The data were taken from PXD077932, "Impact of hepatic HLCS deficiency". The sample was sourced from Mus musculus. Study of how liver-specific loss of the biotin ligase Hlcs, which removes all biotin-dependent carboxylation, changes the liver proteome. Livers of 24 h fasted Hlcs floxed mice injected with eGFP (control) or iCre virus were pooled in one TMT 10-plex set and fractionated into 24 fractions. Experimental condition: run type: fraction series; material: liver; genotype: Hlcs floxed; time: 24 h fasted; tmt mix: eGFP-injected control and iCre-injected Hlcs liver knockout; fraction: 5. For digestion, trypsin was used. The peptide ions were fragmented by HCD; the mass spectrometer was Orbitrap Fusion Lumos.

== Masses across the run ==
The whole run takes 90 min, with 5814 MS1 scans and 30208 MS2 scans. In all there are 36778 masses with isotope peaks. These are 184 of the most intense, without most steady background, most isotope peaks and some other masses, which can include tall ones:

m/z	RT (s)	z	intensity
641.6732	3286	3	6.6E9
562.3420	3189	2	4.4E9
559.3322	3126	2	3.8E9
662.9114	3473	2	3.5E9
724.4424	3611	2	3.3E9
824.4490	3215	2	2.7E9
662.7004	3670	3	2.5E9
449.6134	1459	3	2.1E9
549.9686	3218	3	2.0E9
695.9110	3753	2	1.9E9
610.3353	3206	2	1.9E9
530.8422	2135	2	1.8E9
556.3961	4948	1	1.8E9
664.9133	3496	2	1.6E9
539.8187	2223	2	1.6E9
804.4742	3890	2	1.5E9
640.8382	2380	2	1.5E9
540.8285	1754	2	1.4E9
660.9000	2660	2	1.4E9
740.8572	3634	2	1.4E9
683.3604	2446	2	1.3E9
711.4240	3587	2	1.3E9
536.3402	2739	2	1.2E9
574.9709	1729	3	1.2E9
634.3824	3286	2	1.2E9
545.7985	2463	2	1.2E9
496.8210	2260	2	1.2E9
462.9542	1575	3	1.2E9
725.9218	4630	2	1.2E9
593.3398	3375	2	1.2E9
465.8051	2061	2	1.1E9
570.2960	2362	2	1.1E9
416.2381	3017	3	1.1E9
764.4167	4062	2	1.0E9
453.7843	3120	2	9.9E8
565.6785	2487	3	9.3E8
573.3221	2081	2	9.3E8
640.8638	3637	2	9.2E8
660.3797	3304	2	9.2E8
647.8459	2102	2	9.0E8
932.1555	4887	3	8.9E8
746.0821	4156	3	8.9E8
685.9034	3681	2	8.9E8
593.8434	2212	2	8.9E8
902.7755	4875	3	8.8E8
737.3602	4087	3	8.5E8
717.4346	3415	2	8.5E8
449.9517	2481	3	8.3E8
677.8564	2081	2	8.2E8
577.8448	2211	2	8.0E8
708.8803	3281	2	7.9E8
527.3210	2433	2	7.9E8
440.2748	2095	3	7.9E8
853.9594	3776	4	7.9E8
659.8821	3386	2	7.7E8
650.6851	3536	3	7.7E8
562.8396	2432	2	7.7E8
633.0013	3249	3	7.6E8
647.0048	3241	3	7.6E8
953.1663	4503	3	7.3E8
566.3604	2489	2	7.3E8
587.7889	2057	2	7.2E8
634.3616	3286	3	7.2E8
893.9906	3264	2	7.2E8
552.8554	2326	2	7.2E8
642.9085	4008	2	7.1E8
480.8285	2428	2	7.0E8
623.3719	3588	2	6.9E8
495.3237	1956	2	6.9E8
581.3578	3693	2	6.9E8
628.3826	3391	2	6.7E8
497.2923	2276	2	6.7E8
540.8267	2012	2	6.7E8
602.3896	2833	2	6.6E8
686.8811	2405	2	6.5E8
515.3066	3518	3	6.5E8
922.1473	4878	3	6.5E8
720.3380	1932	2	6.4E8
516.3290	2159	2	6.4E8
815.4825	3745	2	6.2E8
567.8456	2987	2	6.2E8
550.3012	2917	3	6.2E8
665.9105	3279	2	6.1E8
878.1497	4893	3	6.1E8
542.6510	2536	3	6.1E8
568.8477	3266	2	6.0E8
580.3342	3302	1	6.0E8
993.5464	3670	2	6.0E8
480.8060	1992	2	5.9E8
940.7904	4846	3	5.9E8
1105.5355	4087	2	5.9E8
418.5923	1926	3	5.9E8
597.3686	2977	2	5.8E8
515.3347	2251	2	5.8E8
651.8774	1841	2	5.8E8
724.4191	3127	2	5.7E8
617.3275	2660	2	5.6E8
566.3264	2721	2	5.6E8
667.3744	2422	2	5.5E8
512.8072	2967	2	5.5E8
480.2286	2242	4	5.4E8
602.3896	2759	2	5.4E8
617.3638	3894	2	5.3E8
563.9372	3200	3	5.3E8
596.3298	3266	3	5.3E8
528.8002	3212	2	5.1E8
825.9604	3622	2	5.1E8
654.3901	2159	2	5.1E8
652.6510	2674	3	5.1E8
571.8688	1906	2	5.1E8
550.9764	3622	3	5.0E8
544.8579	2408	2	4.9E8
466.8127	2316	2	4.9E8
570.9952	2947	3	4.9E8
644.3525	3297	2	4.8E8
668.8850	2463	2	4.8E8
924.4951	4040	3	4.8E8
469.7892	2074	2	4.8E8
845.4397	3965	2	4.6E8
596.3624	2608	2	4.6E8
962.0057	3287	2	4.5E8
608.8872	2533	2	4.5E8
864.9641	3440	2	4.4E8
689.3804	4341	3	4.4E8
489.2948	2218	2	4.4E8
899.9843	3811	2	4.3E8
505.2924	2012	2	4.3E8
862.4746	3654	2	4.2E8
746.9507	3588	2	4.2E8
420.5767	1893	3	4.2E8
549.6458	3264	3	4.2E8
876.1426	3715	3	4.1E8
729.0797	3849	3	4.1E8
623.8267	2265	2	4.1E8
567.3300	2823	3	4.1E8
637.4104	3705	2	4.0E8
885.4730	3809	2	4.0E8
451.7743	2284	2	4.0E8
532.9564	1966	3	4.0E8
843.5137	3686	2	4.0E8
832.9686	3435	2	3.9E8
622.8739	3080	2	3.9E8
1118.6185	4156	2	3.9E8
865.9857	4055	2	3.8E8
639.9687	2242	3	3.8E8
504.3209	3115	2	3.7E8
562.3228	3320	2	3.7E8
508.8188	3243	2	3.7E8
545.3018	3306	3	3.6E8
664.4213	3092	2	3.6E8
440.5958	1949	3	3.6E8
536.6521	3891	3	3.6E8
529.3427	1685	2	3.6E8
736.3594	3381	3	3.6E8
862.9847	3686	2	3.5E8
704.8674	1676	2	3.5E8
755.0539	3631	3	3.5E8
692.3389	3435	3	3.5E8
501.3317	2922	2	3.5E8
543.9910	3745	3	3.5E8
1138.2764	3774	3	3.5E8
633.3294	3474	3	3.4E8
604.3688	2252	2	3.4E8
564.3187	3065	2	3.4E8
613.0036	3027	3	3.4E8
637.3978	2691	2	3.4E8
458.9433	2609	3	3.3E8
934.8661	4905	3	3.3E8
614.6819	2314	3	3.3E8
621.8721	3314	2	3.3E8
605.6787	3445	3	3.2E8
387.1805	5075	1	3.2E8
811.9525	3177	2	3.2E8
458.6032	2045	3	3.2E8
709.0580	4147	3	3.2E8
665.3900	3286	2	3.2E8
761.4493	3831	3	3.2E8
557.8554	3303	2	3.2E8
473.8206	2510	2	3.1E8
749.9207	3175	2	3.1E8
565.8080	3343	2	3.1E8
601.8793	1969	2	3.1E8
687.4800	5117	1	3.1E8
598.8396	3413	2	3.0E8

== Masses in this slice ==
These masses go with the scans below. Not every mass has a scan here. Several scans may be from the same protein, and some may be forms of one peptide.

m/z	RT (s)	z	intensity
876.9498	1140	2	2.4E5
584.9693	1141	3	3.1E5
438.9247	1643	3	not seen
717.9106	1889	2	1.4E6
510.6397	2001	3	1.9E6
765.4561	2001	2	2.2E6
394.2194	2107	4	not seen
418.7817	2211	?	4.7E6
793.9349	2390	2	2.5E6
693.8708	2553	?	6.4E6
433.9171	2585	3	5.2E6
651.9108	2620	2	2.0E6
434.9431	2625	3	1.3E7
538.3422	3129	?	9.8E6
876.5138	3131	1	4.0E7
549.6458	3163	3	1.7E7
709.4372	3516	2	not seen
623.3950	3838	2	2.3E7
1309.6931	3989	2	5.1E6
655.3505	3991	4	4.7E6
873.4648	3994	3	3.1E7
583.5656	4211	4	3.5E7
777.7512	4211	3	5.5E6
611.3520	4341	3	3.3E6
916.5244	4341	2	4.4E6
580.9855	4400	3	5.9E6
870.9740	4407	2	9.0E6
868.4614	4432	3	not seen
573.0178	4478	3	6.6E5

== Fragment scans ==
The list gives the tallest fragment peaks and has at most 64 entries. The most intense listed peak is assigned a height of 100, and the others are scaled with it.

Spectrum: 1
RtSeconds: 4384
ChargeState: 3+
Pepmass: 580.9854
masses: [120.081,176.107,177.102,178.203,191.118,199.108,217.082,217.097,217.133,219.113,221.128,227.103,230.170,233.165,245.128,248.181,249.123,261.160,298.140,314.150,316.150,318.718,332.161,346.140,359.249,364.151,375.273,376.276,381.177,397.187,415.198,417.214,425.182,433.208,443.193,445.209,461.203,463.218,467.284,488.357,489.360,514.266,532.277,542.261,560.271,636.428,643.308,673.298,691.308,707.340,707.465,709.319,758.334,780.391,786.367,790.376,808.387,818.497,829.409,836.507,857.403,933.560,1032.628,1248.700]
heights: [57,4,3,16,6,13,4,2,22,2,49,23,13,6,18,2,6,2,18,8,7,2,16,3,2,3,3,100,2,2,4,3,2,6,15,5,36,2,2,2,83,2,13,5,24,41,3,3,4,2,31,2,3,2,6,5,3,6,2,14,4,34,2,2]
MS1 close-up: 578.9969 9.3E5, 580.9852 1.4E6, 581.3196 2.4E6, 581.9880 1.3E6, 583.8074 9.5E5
Peak labels: 376.276 y1 +K[+229.1629]; 489.360 y2 +L; 636.428 y3 +F; 318.718 y3 2+; 707.465 y4 +A; 836.507 y5 +E; 933.560 y6 +P; 467.284 y6 2+; 1032.628 y7 +V; 1248.700 y9 +SE; 249.123 b2 +TF; 709.319 b6; 808.387 b7 +V; 359.249 y1-NH3; 818.497 y5-H2O; 691.308 b6-H2O; 790.376 b7-H2O; 221.128 a2; 780.391 a7; 191.118 int(AF-CO); 199.108 int(PE-CO); 217.082 int(SE); 217.133 int(FP-CO); 219.113 int(AF); 227.103 int(PE); 233.165 int(FL-CO); 245.128 int(FP); 261.160 int(FL); 298.140 int(PEA); 314.150 int(PFS-H2O); 316.150 int(SEV); 332.161 int(PFS); 346.140 int(FSE-H2O); 364.151 int(FSE); 445.209 int(PEAF); 461.203 int(PFSE); 463.218 int(FSEV); 560.271 int(PFSEV); 120.081 imm. F; 230.170 tag ion
Proposed sequence: TFPFSEVPEAFLK[+229.1629]
Confidence: confident, 99%
From: NAD(P)H oxidoreductase RTN4IP1, mitochondrial (Rtn4ip1, Q924D0)

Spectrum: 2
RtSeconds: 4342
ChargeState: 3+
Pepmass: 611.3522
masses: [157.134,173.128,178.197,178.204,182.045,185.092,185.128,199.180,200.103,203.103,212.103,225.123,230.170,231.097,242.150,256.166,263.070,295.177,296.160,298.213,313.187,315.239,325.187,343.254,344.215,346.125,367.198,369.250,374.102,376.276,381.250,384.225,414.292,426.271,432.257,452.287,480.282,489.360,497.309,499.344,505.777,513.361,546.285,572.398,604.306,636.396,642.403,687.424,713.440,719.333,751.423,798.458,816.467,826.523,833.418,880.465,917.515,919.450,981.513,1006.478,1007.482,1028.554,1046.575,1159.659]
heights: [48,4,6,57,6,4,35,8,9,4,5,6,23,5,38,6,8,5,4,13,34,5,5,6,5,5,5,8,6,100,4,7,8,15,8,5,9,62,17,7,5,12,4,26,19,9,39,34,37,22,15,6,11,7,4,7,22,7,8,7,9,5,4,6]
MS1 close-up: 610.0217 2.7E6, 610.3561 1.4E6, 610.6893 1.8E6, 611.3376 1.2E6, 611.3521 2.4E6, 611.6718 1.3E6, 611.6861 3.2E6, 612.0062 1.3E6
Peak labels: 376.276 y1 +K[+229.1629]; 489.360 y2 +L; 636.396 y3 +M[+15.9949]; 751.423 y4 +D; 880.465 y5 +E; 981.513 y6 +T; 185.128 b2 +AL; 298.213 b3 +L; 426.271 b4 +Q; 497.309 b5 +A; 572.398 y3-CH4SO; 687.424 y4-CH4SO; 816.467 y5-CH4SO; 917.515 y6-CH4SO; 546.285 y7-H2O 2+; 480.282 b5-NH3; 157.134 a2; 313.187 int(LQA); 346.125 int(TED); 230.170 tag ion
Proposed sequence: ALLQAILQTEDM[+15.9949]LK[+229.1629]
Confidence: confident, 99%
From: Desmoplakin (Dsp, E9Q557)

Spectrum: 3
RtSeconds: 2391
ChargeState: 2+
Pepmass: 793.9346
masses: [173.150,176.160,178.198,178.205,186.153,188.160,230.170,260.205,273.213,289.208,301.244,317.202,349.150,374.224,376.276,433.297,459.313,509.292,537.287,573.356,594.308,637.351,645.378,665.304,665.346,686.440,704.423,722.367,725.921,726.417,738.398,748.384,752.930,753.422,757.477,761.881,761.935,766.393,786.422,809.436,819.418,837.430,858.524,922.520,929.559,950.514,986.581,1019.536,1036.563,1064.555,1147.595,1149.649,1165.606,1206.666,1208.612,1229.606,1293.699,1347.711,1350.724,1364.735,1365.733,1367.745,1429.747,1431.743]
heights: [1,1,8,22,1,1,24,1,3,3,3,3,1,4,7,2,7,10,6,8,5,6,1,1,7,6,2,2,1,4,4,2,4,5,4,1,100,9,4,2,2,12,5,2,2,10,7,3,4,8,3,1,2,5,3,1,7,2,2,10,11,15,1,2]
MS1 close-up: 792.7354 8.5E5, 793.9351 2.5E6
Peak labels: 376.276 y1 +K[+229.1629]; 637.351 y3 +NM[+15.9949]; 922.520 y6 +TAL; 317.202 b1 +[+229.1629]-S; 374.224 b2 +G; 537.287 b3 +Y; 594.308 b4 +G; 665.346 b5 +A; 766.393 b6 +T; 837.430 b7 +A; 950.514 b8 +L; 1064.555 b9 +N; 459.313 y2-CH4SO; 573.356 y3-CH4SO; 686.440 y4-CH4SO; 757.477 y5-CH4SO; 858.524 y6-CH4SO; 929.559 y7-CH4SO; 986.581 y8-CH4SO; 1149.649 y9-CH4SO; 1206.666 y10-CH4SO; 748.384 b6-H2O; 819.418 b7-H2O; 1147.595 b10-CH4SO; 289.208 a1; 509.292 a3; 738.398 a6; 809.436 a7; 1036.563 a9; 761.935 p-CH4SO 2+; 349.150 int(GYGA); 230.170 tag ion
Proposed sequence: [+229.1629]-SGYGATALNM[+15.9949]K[+229.1629]
Confidence: confident, 99%
From: NAD(P)H oxidoreductase RTN4IP1, mitochondrial (Rtn4ip1, Q924D0)

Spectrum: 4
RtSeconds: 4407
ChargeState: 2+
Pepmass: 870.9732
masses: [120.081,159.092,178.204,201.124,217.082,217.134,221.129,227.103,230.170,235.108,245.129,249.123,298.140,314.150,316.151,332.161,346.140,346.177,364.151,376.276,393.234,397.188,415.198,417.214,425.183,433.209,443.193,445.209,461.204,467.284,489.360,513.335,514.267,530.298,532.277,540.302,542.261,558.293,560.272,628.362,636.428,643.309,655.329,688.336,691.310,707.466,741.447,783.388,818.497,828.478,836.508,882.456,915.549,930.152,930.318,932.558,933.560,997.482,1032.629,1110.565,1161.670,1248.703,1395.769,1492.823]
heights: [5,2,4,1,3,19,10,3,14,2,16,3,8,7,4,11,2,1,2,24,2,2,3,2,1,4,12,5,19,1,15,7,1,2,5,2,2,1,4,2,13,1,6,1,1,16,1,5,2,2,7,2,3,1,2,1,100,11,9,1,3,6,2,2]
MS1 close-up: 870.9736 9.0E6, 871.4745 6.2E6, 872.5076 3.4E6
The same neutral mass as scan 1, in a different charge state and at about the same time. Shared peaks include scan 1's y2, y3, y4, y5, y6, y6 2+, y7 and y9.
Peak labels: 376.276 y1 +K[+229.1629]; 489.360 y2 +L; 636.428 y3 +F; 707.466 y4 +A; 836.508 y5 +E; 933.560 y6 +P; 467.284 y6 2+; 1032.629 y7 +V; 1161.670 y8 +E; 1248.703 y9 +S; 1395.769 y10 +F; 1492.823 y11 +P; 249.123 b2 +TF; 346.177 b3 +P; 818.497 y5-H2O; 915.549 y6-H2O; 691.310 b6-H2O; 221.129 a2; 217.082 int(SE); 217.134 int(FP-CO); 227.103 int(PE); 235.108 int(FS); 245.129 int(FP); 298.140 int(PEA); 314.150 int(PFS-H2O); 316.151 int(SEV); 332.161 int(PFS); 346.140 int(FSE-H2O); 364.151 int(FSE); 445.209 int(PEAF); 461.204 int(PFSE); 558.293 int(PEAFL); 560.272 int(PFSEV); 120.081 imm. F; 230.170 tag ion
Proposed sequence: TFPFSEVPEAFLK[+229.1629]
Confidence: confident, 99%
From: NAD(P)H oxidoreductase RTN4IP1, mitochondrial (Rtn4ip1, Q924D0)

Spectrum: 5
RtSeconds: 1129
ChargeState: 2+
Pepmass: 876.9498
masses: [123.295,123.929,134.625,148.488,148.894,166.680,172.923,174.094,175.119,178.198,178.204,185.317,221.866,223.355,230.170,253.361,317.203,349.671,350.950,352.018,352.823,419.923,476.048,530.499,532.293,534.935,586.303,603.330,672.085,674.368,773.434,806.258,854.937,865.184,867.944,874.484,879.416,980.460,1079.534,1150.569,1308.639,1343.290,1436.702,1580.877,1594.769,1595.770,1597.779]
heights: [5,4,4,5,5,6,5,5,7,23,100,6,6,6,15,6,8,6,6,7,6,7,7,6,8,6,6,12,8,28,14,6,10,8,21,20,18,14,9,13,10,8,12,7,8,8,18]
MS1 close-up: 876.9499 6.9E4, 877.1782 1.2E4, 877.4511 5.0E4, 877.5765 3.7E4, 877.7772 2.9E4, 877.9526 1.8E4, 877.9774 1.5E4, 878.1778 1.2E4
Peak labels: 175.119 y1 +R; 879.416 y9; 980.460 y10 +T; 1079.534 y11 +V; 1150.569 y12 +A; 1308.639 y14 +SA; 1436.702 y15 +Q; 317.203 b1 +[+229.1629]-S; 532.293 b3 +QS; 603.330 b4 +A; 674.368 b5 +A; 773.434 b6 +V; 874.484 b7 +T; 586.303 b4-NH3; 867.944 p-H2O 2+; 230.170 tag ion
Proposed sequence: [+229.1629]-SQSAAVTPSSSTSSAR
Confidence: confident, 99%
From: Proteasomal ubiquitin receptor ADRM1 (Adrm1, Q9JKV1)

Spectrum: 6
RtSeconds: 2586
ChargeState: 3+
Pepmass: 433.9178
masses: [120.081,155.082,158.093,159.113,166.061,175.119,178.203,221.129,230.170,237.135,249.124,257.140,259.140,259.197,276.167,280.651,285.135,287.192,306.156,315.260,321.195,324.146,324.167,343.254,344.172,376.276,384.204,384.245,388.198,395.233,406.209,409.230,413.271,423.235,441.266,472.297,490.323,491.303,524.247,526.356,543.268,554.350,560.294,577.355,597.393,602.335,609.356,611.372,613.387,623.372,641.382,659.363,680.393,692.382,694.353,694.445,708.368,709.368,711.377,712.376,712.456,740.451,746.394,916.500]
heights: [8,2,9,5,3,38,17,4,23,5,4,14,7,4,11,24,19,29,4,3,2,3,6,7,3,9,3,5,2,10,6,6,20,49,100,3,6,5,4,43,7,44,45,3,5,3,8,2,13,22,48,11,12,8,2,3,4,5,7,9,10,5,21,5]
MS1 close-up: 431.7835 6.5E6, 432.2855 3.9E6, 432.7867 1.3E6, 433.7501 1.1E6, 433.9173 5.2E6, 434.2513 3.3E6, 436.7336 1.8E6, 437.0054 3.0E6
Peak labels: 175.119 y1 +R; 276.167 y2 +T; 423.235 y3 +F; 560.294 y4 +H; 280.651 y4 2+; 659.363 y5 +V; 746.394 y6 +S; 916.500 y8 +GI; 287.192 b1 +[+229.1629]-G; 384.245 b2 +P; 441.266 b3 +G; 554.350 b4 +I; 641.382 b5 +S; 740.451 b6 +V; 158.093 y1-NH3; 259.140 y2-NH3; 406.209 y3-NH3; 543.268 y4-NH3; 623.372 b5-H2O; 259.197 a1; 413.271 a3; 526.356 a4; 613.387 a5; 712.456 a6; 155.082 int(PG); 221.129 int(FT-CO); 237.135 int(VH); 249.124 int(FT); 257.140 int(HF-CO); 285.135 int(HF); 306.156 int(SVH-H2O); 324.167 int(SVH); 384.204 int(VHF); 120.081 imm. F; 230.170 tag ion
Proposed sequence: [+229.1629]-GPGISVHFTR
Confidence: confident, 99%
From: Cytochrome P450 7B1 (Cyp7b1, Q60991)

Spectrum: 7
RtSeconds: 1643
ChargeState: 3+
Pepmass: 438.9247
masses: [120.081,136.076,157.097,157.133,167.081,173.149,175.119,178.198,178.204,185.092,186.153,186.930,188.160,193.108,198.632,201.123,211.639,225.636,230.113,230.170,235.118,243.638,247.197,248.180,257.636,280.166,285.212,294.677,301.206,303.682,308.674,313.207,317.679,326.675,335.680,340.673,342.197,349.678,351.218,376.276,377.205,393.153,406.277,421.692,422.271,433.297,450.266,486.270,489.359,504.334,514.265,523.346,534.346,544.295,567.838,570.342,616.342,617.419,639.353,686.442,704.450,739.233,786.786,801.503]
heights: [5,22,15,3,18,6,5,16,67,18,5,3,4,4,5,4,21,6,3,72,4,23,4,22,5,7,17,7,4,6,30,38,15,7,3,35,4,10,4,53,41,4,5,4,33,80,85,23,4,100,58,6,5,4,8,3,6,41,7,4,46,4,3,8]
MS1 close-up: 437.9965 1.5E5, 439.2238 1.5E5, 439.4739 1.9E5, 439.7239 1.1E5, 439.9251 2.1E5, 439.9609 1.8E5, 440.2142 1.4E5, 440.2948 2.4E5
Peak labels: 376.276 y1 +K[+229.1629]; 704.450 y4 +NLT; 801.503 y5 +P; 377.205 b1 +[+229.1629]-M[+15.9949]; 514.265 b2 +H; 257.636 b2 2+; 686.442 y4-H2O; 450.266 b2-CH4SO; 486.270 a2; 230.170 tag ion
Proposed sequence: [+229.1629]-M[+15.9949]HPNLTK[+229.1629]
Confidence: unlikely, 35%
From: Transmembrane protein 214 (Tmem214, Q8BM55), if the peptide is right

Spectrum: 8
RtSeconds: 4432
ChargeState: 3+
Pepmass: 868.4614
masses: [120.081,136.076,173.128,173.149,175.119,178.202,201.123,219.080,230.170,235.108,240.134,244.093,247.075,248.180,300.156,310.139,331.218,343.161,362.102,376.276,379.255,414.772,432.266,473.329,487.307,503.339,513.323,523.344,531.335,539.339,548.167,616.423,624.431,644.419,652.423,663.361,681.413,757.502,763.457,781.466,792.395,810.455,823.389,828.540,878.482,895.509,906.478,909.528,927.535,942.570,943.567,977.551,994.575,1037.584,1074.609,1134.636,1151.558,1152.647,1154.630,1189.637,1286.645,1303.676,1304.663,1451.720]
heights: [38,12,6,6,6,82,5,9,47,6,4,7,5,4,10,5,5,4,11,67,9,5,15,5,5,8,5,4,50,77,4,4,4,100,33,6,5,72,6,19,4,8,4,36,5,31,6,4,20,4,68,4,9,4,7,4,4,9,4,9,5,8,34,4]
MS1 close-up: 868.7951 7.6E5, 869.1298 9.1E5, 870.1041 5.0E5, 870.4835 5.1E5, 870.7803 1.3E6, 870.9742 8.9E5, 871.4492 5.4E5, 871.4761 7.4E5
Peak labels: 376.276 y1 +K[+229.1629]; 539.339 y2 +Y; 652.423 y3 +I; 781.466 y4 +E; 895.509 y5 +N; 994.575 y6 +V; 1152.647 y8 +GT; 331.218 b1 +[+229.1629]-T; 432.266 b2 +T; 531.335 b3 +V; 644.419 b4 +L; 757.502 b5 +L; 828.540 b6 +A; 943.567 b7 +D; 1074.609 b8 +M; 1189.637 b9 +N[+0.9840]; 1304.663 b10 +D; 1451.720 b11 +F; 763.457 y4-H2O; 878.482 y5-NH3; 977.551 y6-NH3; 1134.636 y8-H2O; 513.323 b3-H2O; 1286.645 b10-H2O; 503.339 a3; 616.423 a4; 173.128 int(TV-CO); 201.123 int(TV); 219.080 int(DM-CO); 244.093 int(NE); 247.075 int(DM); 300.156 int(LAD); 343.161 int(VNE); 362.102 int(DMN[+0.9840]); 120.081 imm. F; 136.076 imm. Y; 230.170 tag ion
Proposed sequence: [+229.1629]-TTVLLADMN[+0.9840]DFGTVNEIYK[+229.1629]
Confidence: confident, 99%
From: 2-iminobutanoate/2-iminopropanoate deaminase (Rida, P52760)

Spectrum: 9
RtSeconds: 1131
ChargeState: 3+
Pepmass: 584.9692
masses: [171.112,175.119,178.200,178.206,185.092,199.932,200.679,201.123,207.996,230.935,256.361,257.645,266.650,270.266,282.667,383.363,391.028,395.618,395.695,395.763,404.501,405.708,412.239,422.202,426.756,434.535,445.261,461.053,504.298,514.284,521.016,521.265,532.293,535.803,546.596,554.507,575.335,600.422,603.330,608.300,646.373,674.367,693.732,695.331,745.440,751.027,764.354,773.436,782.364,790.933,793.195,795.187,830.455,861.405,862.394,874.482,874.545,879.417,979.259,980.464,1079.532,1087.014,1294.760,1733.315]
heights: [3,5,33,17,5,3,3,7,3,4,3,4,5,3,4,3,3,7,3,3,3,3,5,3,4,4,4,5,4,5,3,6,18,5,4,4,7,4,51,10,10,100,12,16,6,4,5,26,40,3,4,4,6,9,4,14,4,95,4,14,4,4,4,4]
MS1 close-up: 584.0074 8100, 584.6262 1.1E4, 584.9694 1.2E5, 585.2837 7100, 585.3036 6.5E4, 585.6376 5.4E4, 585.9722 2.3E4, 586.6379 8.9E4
The same neutral mass as scan 5, in a different charge state and at about the same time. Shared peaks include that scan's b4, b5, b6, b7, y1, y9, y10 and y11.
Peak labels: 175.119 y1 +R; 521.265 y5; 608.300 y6 +S; 695.331 y7 +S; 782.364 y8 +S; 879.417 y9 +P; 980.464 y10 +T; 1079.532 y11 +V; 445.261 b2 +[+229.1629]-SQ; 532.293 b3 +S; 603.330 b4 +A; 674.367 b5 +A; 773.436 b6 +V; 874.482 b7 +T; 764.354 y8-H2O; 861.405 y9-H2O; 862.394 y9-NH3; 514.284 b3-H2O; 504.298 a3; 575.335 a4; 646.373 a5; 745.440 a6; 171.112 int(AV); 185.092 int(PS); 201.123 int(VT)
Proposed sequence: [+229.1629]-SQSAAVTPSSSTSSAR
Confidence: confident, 99%
From: Proteasomal ubiquitin receptor ADRM1 (Adrm1, Q9JKV1)

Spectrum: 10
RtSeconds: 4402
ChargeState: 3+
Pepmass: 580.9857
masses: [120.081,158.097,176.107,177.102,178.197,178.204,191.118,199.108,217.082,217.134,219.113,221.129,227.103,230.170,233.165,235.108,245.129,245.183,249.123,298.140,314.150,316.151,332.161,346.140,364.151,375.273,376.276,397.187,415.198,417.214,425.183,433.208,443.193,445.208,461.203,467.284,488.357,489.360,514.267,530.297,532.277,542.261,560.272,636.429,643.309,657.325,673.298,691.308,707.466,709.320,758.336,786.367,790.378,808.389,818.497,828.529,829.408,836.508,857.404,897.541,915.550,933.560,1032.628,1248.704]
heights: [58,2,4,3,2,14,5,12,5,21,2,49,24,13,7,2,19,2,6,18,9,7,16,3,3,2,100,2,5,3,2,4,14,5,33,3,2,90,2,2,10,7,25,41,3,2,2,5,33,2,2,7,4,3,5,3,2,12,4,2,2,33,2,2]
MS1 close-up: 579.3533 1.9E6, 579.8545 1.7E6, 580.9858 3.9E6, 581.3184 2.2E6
The same precursor as scan 1 and at about the same time. Recurring here: scan 1's y2, y3, y4, y5, y6, y6 2+, y7 and y9.
Peak labels: 376.276 y1 +K[+229.1629]; 489.360 y2 +L; 245.183 y2 2+; 636.429 y3 +F; 707.466 y4 +A; 836.508 y5 +E; 933.560 y6 +P; 467.284 y6 2+; 1032.628 y7 +V; 1248.704 y9 +SE; 249.123 b2 +TF; 709.320 b6; 808.389 b7 +V; 818.497 y5-H2O; 915.550 y6-H2O; 691.308 b6-H2O; 790.378 b7-H2O; 221.129 a2; 191.118 int(AF-CO); 199.108 int(PE-CO); 217.082 int(SE); 217.134 int(FP-CO); 219.113 int(AF); 227.103 int(PE); 235.108 int(FS); 245.129 int(FP); 298.140 int(PEA); 314.150 int(PFS-H2O); 316.151 int(SEV); 332.161 int(PFS); 346.140 int(FSE-H2O); 364.151 int(FSE); 445.208 int(PEAF); 461.203 int(PFSE); 560.272 int(PFSEV); 657.325 int(PFSEVP); 120.081 imm. F; 230.170 tag ion
Proposed sequence: TFPFSEVPEAFLK[+229.1629]
Confidence: confident, 99%
From: NAD(P)H oxidoreductase RTN4IP1, mitochondrial (Rtn4ip1, Q924D0)

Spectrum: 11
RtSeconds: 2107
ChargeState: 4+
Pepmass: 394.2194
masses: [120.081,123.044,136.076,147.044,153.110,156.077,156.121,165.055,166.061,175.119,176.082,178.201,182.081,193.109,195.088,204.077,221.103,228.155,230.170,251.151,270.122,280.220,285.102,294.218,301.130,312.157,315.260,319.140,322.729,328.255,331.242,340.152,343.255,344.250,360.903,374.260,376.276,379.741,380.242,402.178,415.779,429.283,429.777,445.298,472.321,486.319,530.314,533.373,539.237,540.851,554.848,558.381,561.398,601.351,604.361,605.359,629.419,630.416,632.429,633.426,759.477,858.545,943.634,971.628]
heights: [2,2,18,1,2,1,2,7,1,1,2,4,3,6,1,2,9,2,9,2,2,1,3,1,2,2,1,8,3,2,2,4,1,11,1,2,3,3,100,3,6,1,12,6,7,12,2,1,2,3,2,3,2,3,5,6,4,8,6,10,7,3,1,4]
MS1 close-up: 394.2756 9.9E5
Peak labels: 182.081 y1 +Y; 319.140 y2 +H; 294.218 b1 2+ +[+229.1629]-K[+229.1629]; 322.729 b2 2+ +G; 759.477 b3 +D; 380.242 b3 2+; 858.545 b4 +V; 429.777 b4 2+; 971.628 b5 +L; 486.319 b5 2+; 554.848 b6 2+ +H; 301.130 y2-H2O; 402.178 y3-CH4SO; 539.237 y4-CH4SO; 943.634 a5; 251.151 int(LH); 285.102 int(HM[+15.9949]); 136.076 imm. Y; 230.170 tag ion
Proposed sequence: [+229.1629]-K[+229.1629]GDVLHM[+15.9949]HY
Confidence: confident, 99%
From: Peptidyl-prolyl cis-trans isomerase FKBP2 (Fkbp2, P45878)

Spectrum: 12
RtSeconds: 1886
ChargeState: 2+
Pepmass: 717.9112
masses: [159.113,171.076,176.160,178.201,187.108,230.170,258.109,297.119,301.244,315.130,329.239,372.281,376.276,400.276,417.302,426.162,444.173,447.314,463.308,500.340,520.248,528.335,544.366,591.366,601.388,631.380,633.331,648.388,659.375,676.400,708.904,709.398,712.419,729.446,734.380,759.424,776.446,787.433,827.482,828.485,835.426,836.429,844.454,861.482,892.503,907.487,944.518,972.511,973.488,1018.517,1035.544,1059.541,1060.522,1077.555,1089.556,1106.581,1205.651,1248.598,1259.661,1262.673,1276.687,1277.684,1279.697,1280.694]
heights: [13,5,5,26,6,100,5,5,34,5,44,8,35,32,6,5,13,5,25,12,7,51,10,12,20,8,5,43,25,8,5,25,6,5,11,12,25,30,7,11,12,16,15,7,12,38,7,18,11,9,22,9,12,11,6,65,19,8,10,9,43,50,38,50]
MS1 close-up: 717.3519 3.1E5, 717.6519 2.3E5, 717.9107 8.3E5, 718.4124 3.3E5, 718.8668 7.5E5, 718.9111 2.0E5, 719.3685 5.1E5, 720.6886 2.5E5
Peak labels: 376.276 y1 +K[+229.1629]; 463.308 y2 +S; 591.366 y3 +Q; 648.388 y4 +G; 776.446 y5 +Q; 907.487 y6 +M; 1035.544 y7 +Q; 1106.581 y8 +A; 329.239 b1 +[+229.1629]-V; 400.276 b2 +A; 528.335 b3 +Q; 659.375 b4 +M; 787.433 b5 +Q; 844.454 b6 +G; 972.511 b7 +Q; 1059.541 b8 +S; 759.424 y5-NH3; 1018.517 y7-NH3; 1089.556 y8-NH3; 301.244 a1; 372.281 a2; 500.340 a3; 631.380 a4; 944.518 a7; 708.904 p-H2O 2+; 709.398 p-NH3 2+; 230.170 tag ion
Proposed sequence: [+229.1629]-VAQMQGQSK[+229.1629]
Confidence: confident, 99%
From: Cytochrome P450 7B1 (Cyp7b1, Q60991)

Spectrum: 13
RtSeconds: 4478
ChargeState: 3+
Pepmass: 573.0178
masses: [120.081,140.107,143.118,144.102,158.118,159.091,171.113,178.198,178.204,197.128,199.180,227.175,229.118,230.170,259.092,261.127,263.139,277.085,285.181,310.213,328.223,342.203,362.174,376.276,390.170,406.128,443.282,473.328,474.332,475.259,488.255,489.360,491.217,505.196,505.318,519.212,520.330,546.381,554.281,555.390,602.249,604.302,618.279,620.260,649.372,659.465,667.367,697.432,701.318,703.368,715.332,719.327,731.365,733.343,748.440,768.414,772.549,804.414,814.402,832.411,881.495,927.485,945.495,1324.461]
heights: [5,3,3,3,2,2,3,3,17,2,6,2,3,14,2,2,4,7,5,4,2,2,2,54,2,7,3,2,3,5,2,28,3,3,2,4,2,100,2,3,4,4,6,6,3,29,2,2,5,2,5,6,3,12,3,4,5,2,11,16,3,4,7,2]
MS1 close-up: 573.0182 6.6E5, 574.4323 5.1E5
Peak labels: 376.276 y1 +K[+229.1629]; 489.360 y2 +L; 546.381 y3 +G; 659.465 y4 +L; 772.549 y5 +L; 328.223 b3 +LTL; 475.259 b4 +M[+15.9949]; 604.302 b5 +E; 733.343 b6 +E; 832.411 b7 +V; 945.495 b8 +L; 197.128 b2-H2O; 310.213 b3-H2O; 715.332 b6-H2O; 768.414 b7-CH4SO; 814.402 b7-H2O; 881.495 b8-CH4SO; 927.485 b8-H2O; 804.414 a7; 143.118 int(LG-CO); 171.113 int(LG); 199.180 int(LL-CO); 227.175 int(LL); 229.118 int(EV); 259.092 int(EE); 261.127 int(LM[+15.9949]); 277.085 int(M[+15.9949]E); 342.203 int(EVL); 362.174 int(TLM[+15.9949]); 390.170 int(LM[+15.9949]E); 406.128 int(M[+15.9949]EE); 491.217 int(TLM[+15.9949]E); 505.196 int(M[+15.9949]EEV); 519.212 int(LM[+15.9949]EE); 230.170 tag ion
Proposed sequence: LTLM[+15.9949]EEVLLLGLK[+229.1629]
Confidence: confident, 99%
From: Golgi phosphoprotein 3 (Golph3, Q9CRA5) (or a close relative)

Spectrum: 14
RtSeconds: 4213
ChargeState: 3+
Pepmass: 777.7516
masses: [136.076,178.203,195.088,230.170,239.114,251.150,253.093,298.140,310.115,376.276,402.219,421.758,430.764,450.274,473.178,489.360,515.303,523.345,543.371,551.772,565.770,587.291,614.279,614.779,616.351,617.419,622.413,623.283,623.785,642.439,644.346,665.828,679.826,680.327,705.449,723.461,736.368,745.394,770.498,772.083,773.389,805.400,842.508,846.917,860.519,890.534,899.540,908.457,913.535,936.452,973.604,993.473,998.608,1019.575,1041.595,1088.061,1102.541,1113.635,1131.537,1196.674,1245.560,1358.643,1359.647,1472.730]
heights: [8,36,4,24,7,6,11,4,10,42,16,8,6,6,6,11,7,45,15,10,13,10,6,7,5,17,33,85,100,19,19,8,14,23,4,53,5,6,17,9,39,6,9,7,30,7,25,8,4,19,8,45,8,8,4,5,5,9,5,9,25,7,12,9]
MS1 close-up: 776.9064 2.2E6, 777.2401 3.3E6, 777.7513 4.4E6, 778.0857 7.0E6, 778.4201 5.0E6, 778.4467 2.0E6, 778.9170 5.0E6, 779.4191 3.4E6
Peak labels: 376.276 y1 +K[+229.1629]; 523.345 y2 +F; 622.413 y3 +V; 723.461 y4 +T; 860.519 y5 +H; 430.764 y5 2+; 973.604 y6 +L; 402.219 b2 +[+229.1629]-GD; 515.303 b3 +L; 644.346 b4 +E; 773.389 b5 +E; 936.452 b6 +Y; 993.473 b7 +G; 565.770 b8 2+ +H; 1245.560 b9 +D; 623.283 b9 2+; 1358.643 b10 +L; 679.826 b10 2+; 736.368 b11 2+ +L; 705.449 y4-H2O; 842.508 y5-H2O; 421.758 y5-H2O 2+; 614.279 b9-H2O 2+; 616.351 a4; 745.394 a5; 908.457 a6; 772.083 p-NH3 3+; 195.088 int(GH); 239.114 int(HT); 251.150 int(LH); 253.093 int(HD); 310.115 int(GHD); 473.178 int(YGHD); 136.076 imm. Y; 230.170 tag ion; 614.779 b9-H2O 2+ isotope; 623.785 b9 2+ isotope; 680.327 b10 2+ isotope
Proposed sequence: [+229.1629]-GDLEEYGHDLLHTVFK[+229.1629]
Confidence: confident, 99%
From: Nicotinamide phosphoribosyltransferase (Nampt, Q99KQ4)
Likely also present: [+229.1629]-ITVVQEVDTVEIC[+57.0215]GALK[+229.1629]/3 at m/z 778.11, with 489.360 y2; 543.371 b3; 617.419 y4; 642.439 b4; 770.498 b5; 890.534 y6; 899.540 b6; 998.608 b7; 1019.575 y7; 1113.635 b8

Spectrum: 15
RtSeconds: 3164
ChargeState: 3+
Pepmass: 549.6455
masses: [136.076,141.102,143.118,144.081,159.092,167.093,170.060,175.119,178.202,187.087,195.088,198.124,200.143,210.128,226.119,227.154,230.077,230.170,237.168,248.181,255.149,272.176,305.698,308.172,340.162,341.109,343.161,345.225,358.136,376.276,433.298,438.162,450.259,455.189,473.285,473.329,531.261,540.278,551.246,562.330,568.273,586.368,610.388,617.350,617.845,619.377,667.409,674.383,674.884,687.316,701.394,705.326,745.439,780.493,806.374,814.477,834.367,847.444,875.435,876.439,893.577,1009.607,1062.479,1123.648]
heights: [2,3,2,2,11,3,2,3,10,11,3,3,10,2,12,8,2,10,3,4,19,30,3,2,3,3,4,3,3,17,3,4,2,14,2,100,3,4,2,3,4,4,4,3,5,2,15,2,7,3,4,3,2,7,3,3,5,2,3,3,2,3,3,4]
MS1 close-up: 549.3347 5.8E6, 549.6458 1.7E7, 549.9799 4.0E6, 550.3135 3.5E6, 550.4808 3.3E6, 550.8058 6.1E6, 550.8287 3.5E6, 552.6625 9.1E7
Peak labels: nothing assigned
Proposed sequence: not identified

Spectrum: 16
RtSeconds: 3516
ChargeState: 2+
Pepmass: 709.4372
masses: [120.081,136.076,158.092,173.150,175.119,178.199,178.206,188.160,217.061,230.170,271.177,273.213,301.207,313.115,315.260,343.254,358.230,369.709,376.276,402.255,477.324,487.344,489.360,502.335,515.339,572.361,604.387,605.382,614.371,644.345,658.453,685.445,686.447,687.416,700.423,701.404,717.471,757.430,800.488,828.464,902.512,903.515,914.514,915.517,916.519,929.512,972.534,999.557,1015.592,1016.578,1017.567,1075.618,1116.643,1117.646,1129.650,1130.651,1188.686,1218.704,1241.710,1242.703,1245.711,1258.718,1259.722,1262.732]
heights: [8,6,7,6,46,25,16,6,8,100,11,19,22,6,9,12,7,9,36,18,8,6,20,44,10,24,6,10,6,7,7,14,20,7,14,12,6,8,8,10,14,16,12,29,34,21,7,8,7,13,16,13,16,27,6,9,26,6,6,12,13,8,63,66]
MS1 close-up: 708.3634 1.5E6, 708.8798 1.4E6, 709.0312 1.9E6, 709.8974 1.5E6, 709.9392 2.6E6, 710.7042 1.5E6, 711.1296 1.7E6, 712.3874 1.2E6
Peak labels: 376.276 y1 +K[+229.1629]; 489.360 y2 +L; 604.387 y3 +D; 717.471 y4 +L; 1075.618 y7 +TEQ; 343.254 b1 +[+229.1629]-L; 701.404 b4 +TEQ; 929.512 b6 +LD; 315.260 a1; 230.170 tag ion
Proposed sequence: [+229.1629]-LTEQLDLK[+229.1629]
Confidence: probable, 90%
From: Thyroid hormone receptor interactor 11 (Trip11, B2RY51)
Likely also present: [+229.1629]-ATLGINDTLIR/2 at m/z 708.42, with 175.119 y1; 402.255 b2; 502.335 y4; 515.339 b3; 572.361 b4; 685.445 b5; 914.514 b7

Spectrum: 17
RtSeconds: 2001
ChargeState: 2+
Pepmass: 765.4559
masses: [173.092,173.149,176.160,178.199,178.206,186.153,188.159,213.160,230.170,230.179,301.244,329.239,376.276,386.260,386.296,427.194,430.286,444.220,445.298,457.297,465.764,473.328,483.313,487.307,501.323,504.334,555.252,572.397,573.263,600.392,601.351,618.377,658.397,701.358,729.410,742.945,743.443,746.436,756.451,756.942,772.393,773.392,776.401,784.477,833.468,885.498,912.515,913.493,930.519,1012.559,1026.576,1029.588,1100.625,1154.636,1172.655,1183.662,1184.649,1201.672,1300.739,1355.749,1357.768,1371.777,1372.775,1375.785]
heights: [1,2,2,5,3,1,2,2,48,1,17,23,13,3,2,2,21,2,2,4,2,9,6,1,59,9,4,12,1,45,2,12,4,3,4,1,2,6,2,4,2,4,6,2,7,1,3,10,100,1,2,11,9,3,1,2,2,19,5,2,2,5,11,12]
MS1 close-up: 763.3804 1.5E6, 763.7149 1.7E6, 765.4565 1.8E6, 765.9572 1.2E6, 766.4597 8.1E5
Peak labels: 376.276 y1 +K[+229.1629]; 504.334 y2 +Q; 618.377 y3 +N; 746.436 y4 +Q; 833.468 y5 +S; 930.519 y6 +P; 465.764 y6 2+; 1029.588 y7 +V; 1100.625 y8 +A; 1201.672 y9 +T; 329.239 b1 +[+229.1629]-V; 430.286 b2 +T; 501.323 b3 +A; 600.392 b4 +V; 784.477 b6 +PS; 1026.576 b8 +QN; 1154.636 b9 +Q; 487.307 y2-NH3; 729.410 y4-NH3; 912.515 y6-H2O; 913.493 y6-NH3; 1012.559 y7-NH3; 1183.662 y9-H2O; 1184.649 y9-NH3; 483.313 b3-H2O; 301.244 a1; 473.328 a3; 572.397 a4; 756.451 p-H2O 2+; 756.942 p-NH3 2+; 173.092 int(TA); 427.194 int(PSQN); 555.252 int(PSQNQ); 230.170 tag ion
Proposed sequence: [+229.1629]-VTAVPSQNQK[+229.1629]
Confidence: confident, 99%
From: Transmembrane protein 214 (Tmem214, Q8BM55)

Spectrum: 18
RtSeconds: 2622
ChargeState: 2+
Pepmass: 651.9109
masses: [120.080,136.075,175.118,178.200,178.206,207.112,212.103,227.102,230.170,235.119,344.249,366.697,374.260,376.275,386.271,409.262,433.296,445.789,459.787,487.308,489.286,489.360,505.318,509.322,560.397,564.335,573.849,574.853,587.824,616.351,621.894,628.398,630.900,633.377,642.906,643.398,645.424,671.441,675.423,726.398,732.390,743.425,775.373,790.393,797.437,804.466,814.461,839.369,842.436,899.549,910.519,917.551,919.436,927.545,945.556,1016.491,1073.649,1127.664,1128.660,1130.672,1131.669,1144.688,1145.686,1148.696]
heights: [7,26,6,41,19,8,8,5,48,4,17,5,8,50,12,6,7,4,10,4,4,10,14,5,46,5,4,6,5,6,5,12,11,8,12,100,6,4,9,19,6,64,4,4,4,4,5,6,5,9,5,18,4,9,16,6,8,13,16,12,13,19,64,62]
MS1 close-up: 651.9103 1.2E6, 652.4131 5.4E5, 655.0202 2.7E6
Peak labels: 376.275 y1 +K[+229.1629]; 489.360 y2 +L; 560.397 y3 +A; 675.423 y4 +D; 804.466 y5 +E; 917.551 y6 +L; 386.271 b1 +[+229.1629]-R; 628.398 b3 +LE; 743.425 b4 +D; 814.461 b5 +A; 927.545 b6 +L; 726.398 b4-NH3; 797.437 b5-NH3; 910.519 b6-NH3; 899.549 a6; 642.906 p-H2O 2+; 643.398 p-NH3 2+; 230.170 tag ion
Proposed sequence: [+229.1629]-RLEDALK[+229.1629]
Confidence: confident, 99%
From: Transmembrane protein 214 (Tmem214, Q8BM55)

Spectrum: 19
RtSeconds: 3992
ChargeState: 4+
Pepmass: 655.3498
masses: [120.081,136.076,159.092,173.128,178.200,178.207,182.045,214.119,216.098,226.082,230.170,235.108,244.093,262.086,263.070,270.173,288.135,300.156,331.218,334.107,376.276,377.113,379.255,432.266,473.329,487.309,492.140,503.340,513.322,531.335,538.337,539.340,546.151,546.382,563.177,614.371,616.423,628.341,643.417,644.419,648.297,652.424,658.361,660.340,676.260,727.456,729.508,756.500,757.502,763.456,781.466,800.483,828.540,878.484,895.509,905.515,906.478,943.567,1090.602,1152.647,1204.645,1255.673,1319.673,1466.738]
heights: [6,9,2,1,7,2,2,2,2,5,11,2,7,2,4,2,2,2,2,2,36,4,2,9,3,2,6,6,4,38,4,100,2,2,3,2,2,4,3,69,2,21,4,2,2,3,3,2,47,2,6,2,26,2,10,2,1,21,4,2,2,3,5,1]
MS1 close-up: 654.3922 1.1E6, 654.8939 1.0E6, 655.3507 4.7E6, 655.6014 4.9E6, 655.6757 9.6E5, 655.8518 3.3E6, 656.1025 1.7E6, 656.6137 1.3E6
Relative to scan 8, this peptide measures about 15.01 Da heavier. The peaks in common include scan 8's b6, b7, y1, y2, y3, y4, y5 and y8. Shifted by that mass: scan 8's b9 to 1204.645, b10 to 1319.673, b11 to 1466.738.
Peak labels: 376.276 y1 +K[+229.1629]; 539.340 y2 +Y; 270.173 y2 2+; 652.424 y3 +I; 781.466 y4 +E; 895.509 y5 +N; 1152.647 y8 +GTV; 331.218 b1 +[+229.1629]-T; 432.266 b2 +T; 531.335 b3 +V; 644.419 b4 +L; 757.502 b5 +L; 828.540 b6 +A; 943.567 b7 +D; 1090.602 b8 +M[+15.9949]; 1204.645 b9 +N; 1319.673 b10 +D; 1466.738 b11 +F; 763.456 y4-H2O; 878.484 y5-NH3; 513.322 b3-H2O; 1255.673 b10-CH4SO; 503.340 a3; 616.423 a4; 729.508 a5; 214.119 int(VN); 216.098 int(NE-CO); 226.082 int(NE-H2O); 244.093 int(NE); 262.086 int(M[+15.9949]N); 263.070 int(DM[+15.9949]); 300.156 int(LAD); 334.107 int(ADM[+15.9949]); 377.113 int(DM[+15.9949]N); 492.140 int(DM[+15.9949]ND); 120.081 imm. F; 136.076 imm. Y; 230.170 tag ion
Proposed sequence: [+229.1629]-TTVLLADM[+15.9949]NDFGTVNEIYK[+229.1629]
Confidence: confident, 99%
From: 2-iminobutanoate/2-iminopropanoate deaminase (Rida, P52760)

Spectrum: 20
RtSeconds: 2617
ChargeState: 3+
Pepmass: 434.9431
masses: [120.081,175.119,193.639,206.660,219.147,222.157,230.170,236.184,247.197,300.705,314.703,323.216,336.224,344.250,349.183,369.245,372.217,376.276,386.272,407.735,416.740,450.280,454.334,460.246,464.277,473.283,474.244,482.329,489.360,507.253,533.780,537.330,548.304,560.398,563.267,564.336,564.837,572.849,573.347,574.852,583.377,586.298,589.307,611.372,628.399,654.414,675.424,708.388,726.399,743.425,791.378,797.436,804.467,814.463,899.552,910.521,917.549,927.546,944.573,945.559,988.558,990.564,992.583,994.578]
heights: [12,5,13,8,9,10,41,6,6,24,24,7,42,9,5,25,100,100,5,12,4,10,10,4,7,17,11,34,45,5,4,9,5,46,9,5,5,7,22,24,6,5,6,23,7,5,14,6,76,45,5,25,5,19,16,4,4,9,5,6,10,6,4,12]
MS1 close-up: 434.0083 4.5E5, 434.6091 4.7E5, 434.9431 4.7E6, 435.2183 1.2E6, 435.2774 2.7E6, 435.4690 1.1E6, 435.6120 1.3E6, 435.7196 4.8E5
The same neutral mass as scan 18, in a different charge state and at about the same time. Recurring here: scan 18's b5, b6, y1, y2, y3, y4, y5 and y6.
Peak labels: 376.276 y1 +K[+229.1629]; 489.360 y2 +L; 560.398 y3 +A; 675.424 y4 +D; 804.467 y5 +E; 917.549 y6 +L; 386.272 b1 +[+229.1629]-R; 193.639 b1 2+; 628.399 b3 +LE; 314.703 b3 2+; 743.425 b4 +D; 372.217 b4 2+; 814.463 b5 +A; 407.735 b5 2+; 927.546 b6 +L; 464.277 b6 2+; 482.329 b2-NH3; 611.372 b3-NH3; 726.399 b4-NH3; 797.436 b5-NH3; 910.521 b6-NH3; 899.552 a6; 230.170 tag ion
Proposed sequence: [+229.1629]-RLEDALK[+229.1629]
Confidence: confident, 99%
From: Transmembrane protein 214 (Tmem214, Q8BM55)

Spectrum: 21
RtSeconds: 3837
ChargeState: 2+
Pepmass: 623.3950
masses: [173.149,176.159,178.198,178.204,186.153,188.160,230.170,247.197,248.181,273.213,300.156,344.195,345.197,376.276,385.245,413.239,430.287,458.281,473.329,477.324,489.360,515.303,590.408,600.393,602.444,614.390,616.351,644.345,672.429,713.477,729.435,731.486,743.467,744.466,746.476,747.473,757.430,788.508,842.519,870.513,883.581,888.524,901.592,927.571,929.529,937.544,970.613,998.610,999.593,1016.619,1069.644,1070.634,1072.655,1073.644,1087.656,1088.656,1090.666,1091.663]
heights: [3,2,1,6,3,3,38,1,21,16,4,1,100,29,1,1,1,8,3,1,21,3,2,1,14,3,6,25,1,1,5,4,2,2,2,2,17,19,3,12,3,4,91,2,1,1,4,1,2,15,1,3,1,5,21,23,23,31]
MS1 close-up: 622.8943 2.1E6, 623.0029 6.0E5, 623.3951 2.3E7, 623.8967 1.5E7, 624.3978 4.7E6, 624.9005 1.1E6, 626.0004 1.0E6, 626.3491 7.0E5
Peak labels: 376.276 y1 +K[+229.1629]; 489.360 y2 +L; 602.444 y3 +I; 731.486 y4 +E; 788.508 y5 +G; 901.592 y6 +L; 345.197 b1 +[+229.1629]-N[+0.9840]; 458.281 b2 +L; 515.303 b3 +G; 644.345 b4 +E; 757.430 b5 +I; 870.513 b6 +L; 713.477 y4-H2O; 883.581 y6-H2O; 430.287 a2; 616.351 a4; 729.435 a5; 842.519 a6; 614.390 p-H2O 2+; 300.156 int(LGE); 413.239 int(LGEI); 230.170 tag ion
Proposed sequence: [+229.1629]-N[+0.9840]LGEILK[+229.1629]
Confidence: confident, 98%
From: 2-iminobutanoate/2-iminopropanoate deaminase (Rida, P52760) (or a close relative)

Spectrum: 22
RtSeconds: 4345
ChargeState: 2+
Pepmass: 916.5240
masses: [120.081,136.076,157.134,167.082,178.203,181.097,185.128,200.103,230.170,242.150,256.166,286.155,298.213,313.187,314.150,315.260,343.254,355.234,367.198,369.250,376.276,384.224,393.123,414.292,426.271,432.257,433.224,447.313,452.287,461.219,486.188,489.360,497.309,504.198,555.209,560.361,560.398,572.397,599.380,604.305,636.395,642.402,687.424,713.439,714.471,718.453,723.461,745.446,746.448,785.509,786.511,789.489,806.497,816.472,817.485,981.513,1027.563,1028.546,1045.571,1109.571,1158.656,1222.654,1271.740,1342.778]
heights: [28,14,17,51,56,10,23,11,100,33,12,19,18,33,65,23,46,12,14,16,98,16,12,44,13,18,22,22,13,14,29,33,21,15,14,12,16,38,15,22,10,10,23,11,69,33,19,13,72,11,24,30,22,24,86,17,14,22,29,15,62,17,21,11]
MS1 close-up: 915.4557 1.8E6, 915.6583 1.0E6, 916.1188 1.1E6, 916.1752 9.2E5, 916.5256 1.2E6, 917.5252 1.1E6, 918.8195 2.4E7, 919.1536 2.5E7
Same neutral mass as scan 2, at another charge and at about the same time. The peaks in common include scan 2's b2, b3, b4, b5, y1, y2, y3 and y6.
Peak labels: 376.276 y1 +K[+229.1629]; 489.360 y2 +L; 636.395 y3 +M[+15.9949]; 981.513 y6 +TED; 1109.571 y7 +Q; 1222.654 y8 +L; 185.128 b2 +AL; 298.213 b3 +L; 426.271 b4 +Q; 497.309 b5 +A; 572.397 y3-CH4SO; 687.424 y4-CH4SO; 816.472 y5-CH4SO; 1045.571 y7-CH4SO; 1158.656 y8-CH4SO; 1271.740 y9-CH4SO; 1342.778 y10-CH4SO; 157.134 a2; 230.170 tag ion
Proposed sequence: ALLQAILQTEDM[+15.9949]LK[+229.1629]
Confidence: confident, 99%
From: Desmoplakin (Dsp, E9Q557)

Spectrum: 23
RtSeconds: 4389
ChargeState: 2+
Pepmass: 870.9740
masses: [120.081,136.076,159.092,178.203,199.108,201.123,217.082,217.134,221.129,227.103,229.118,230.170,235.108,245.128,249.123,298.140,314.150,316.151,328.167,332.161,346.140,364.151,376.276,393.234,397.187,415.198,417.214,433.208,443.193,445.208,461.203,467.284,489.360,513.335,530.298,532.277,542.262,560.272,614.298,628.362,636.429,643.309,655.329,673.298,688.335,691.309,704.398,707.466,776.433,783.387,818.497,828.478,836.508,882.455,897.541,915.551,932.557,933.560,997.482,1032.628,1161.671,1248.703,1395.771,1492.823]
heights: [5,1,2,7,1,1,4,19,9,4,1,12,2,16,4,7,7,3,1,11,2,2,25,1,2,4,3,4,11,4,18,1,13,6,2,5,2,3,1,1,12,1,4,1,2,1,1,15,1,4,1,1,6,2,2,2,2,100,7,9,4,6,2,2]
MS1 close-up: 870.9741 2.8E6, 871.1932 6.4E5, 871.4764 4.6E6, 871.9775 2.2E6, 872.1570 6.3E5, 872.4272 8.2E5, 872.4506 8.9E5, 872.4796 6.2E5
The same neutral mass as scan 1, at another charge and at about the same time. The peaks in common include scan 1's y2, y3, y4, y5, y6, y6 2+, y7 and y9.
Peak labels: 376.276 y1 +K[+229.1629]; 489.360 y2 +L; 636.429 y3 +F; 707.466 y4 +A; 836.508 y5 +E; 933.560 y6 +P; 467.284 y6 2+; 1032.628 y7 +V; 1161.671 y8 +E; 1248.703 y9 +S; 1395.771 y10 +F; 1492.823 y11 +P; 249.123 b2 +TF; 818.497 y5-H2O; 915.551 y6-H2O; 328.167 b3-H2O; 691.309 b6-H2O; 221.129 a2; 199.108 int(PE-CO); 201.123 int(EV-CO); 217.082 int(SE); 217.134 int(FP-CO); 227.103 int(PE); 229.118 int(EV); 235.108 int(FS); 245.128 int(FP); 298.140 int(PEA); 314.150 int(PFS-H2O); 316.151 int(SEV); 332.161 int(PFS); 346.140 int(FSE-H2O); 364.151 int(FSE); 445.208 int(PEAF); 461.203 int(PFSE); 560.272 int(PFSEV); 120.081 imm. F; 230.170 tag ion
Proposed sequence: TFPFSEVPEAFLK[+229.1629]
Confidence: confident, 99%
From: NAD(P)H oxidoreductase RTN4IP1, mitochondrial (Rtn4ip1, Q924D0)

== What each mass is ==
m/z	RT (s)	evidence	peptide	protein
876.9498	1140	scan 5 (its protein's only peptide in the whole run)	[+229.1629]-SQSAAVTPSSSTSSAR	Adrm1 (rests on one peptide)
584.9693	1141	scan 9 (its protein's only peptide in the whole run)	[+229.1629]-SQSAAVTPSSSTSSAR	Adrm1 (rests on one peptide)
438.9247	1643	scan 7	[+229.1629]-M[+15.9949]HPNLTK[+229.1629] (only a guess)	Tmem214, if the peptide is right
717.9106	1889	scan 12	[+229.1629]-VAQMQGQSK[+229.1629]	Cyp7b1
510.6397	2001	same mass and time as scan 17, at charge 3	[+229.1629]-VTAVPSQNQK[+229.1629]	Tmem214
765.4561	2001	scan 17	[+229.1629]-VTAVPSQNQK[+229.1629]	Tmem214
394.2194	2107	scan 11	[+229.1629]-K[+229.1629]GDVLHM[+15.9949]HY	Fkbp2
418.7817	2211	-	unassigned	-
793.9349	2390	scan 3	[+229.1629]-SGYGATALNM[+15.9949]K[+229.1629]	Rtn4ip1
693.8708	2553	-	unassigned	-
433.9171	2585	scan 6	[+229.1629]-GPGISVHFTR	Cyp7b1
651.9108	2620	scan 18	[+229.1629]-RLEDALK[+229.1629]	Tmem214
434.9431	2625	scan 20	[+229.1629]-RLEDALK[+229.1629]	Tmem214
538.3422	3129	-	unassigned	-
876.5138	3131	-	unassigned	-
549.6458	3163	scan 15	unassigned	-
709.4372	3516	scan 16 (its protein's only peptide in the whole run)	[+229.1629]-LTEQLDLK[+229.1629]	Trip11 (rests on one peptide)
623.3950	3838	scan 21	[+229.1629]-N[+0.9840]LGEILK[+229.1629]	Rida (or a close relative)
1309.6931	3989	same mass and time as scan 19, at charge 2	[+229.1629]-TTVLLADM[+15.9949]NDFGTVNEIYK[+229.1629]	Rida
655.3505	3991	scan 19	[+229.1629]-TTVLLADM[+15.9949]NDFGTVNEIYK[+229.1629]	Rida
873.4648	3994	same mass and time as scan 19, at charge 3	[+229.1629]-TTVLLADM[+15.9949]NDFGTVNEIYK[+229.1629]	Rida
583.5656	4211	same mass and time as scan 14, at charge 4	[+229.1629]-GDLEEYGHDLLHTVFK[+229.1629]	Nampt
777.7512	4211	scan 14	[+229.1629]-GDLEEYGHDLLHTVFK[+229.1629]	Nampt
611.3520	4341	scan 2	ALLQAILQTEDM[+15.9949]LK[+229.1629]	Dsp
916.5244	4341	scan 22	ALLQAILQTEDM[+15.9949]LK[+229.1629]	Dsp
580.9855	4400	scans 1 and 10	TFPFSEVPEAFLK[+229.1629]	Rtn4ip1
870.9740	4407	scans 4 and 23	TFPFSEVPEAFLK[+229.1629]	Rtn4ip1
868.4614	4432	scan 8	[+229.1629]-TTVLLADMN[+0.9840]DFGTVNEIYK[+229.1629]	Rida
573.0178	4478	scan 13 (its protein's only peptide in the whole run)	LTLM[+15.9949]EEVLLLGLK[+229.1629]	Golph3 (or a close relative) (rests on one peptide)

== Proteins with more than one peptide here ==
- Scans 1, 3, 4, 10 and 23: 2 peptides of NAD(P)H oxidoreductase RTN4IP1, mitochondrial (Rtn4ip1, Q924D0). These scans cover residues 92-102 and 369-381 of its 396 residues.
- Scans 6 and 12: 2 peptides of Cytochrome P450 7B1 (Cyp7b1, Q60991). These scans cover residues 252-260 and 332-341 of its 507 residues.
- Scans 8, 19 and 21: 2 peptides of 2-iminobutanoate/2-iminopropanoate deaminase (Rida, P52760). These scans cover residues 61-67 and 79-97 of its 135 residues. 1 of the peptides could also come from a close relative.
- Scans 17, 18 and 20: 2 peptides of Transmembrane protein 214 (Tmem214, Q8BM55). These scans cover residues 95-104 and 110-116 of its 687 residues. Scan 7 may belong here too.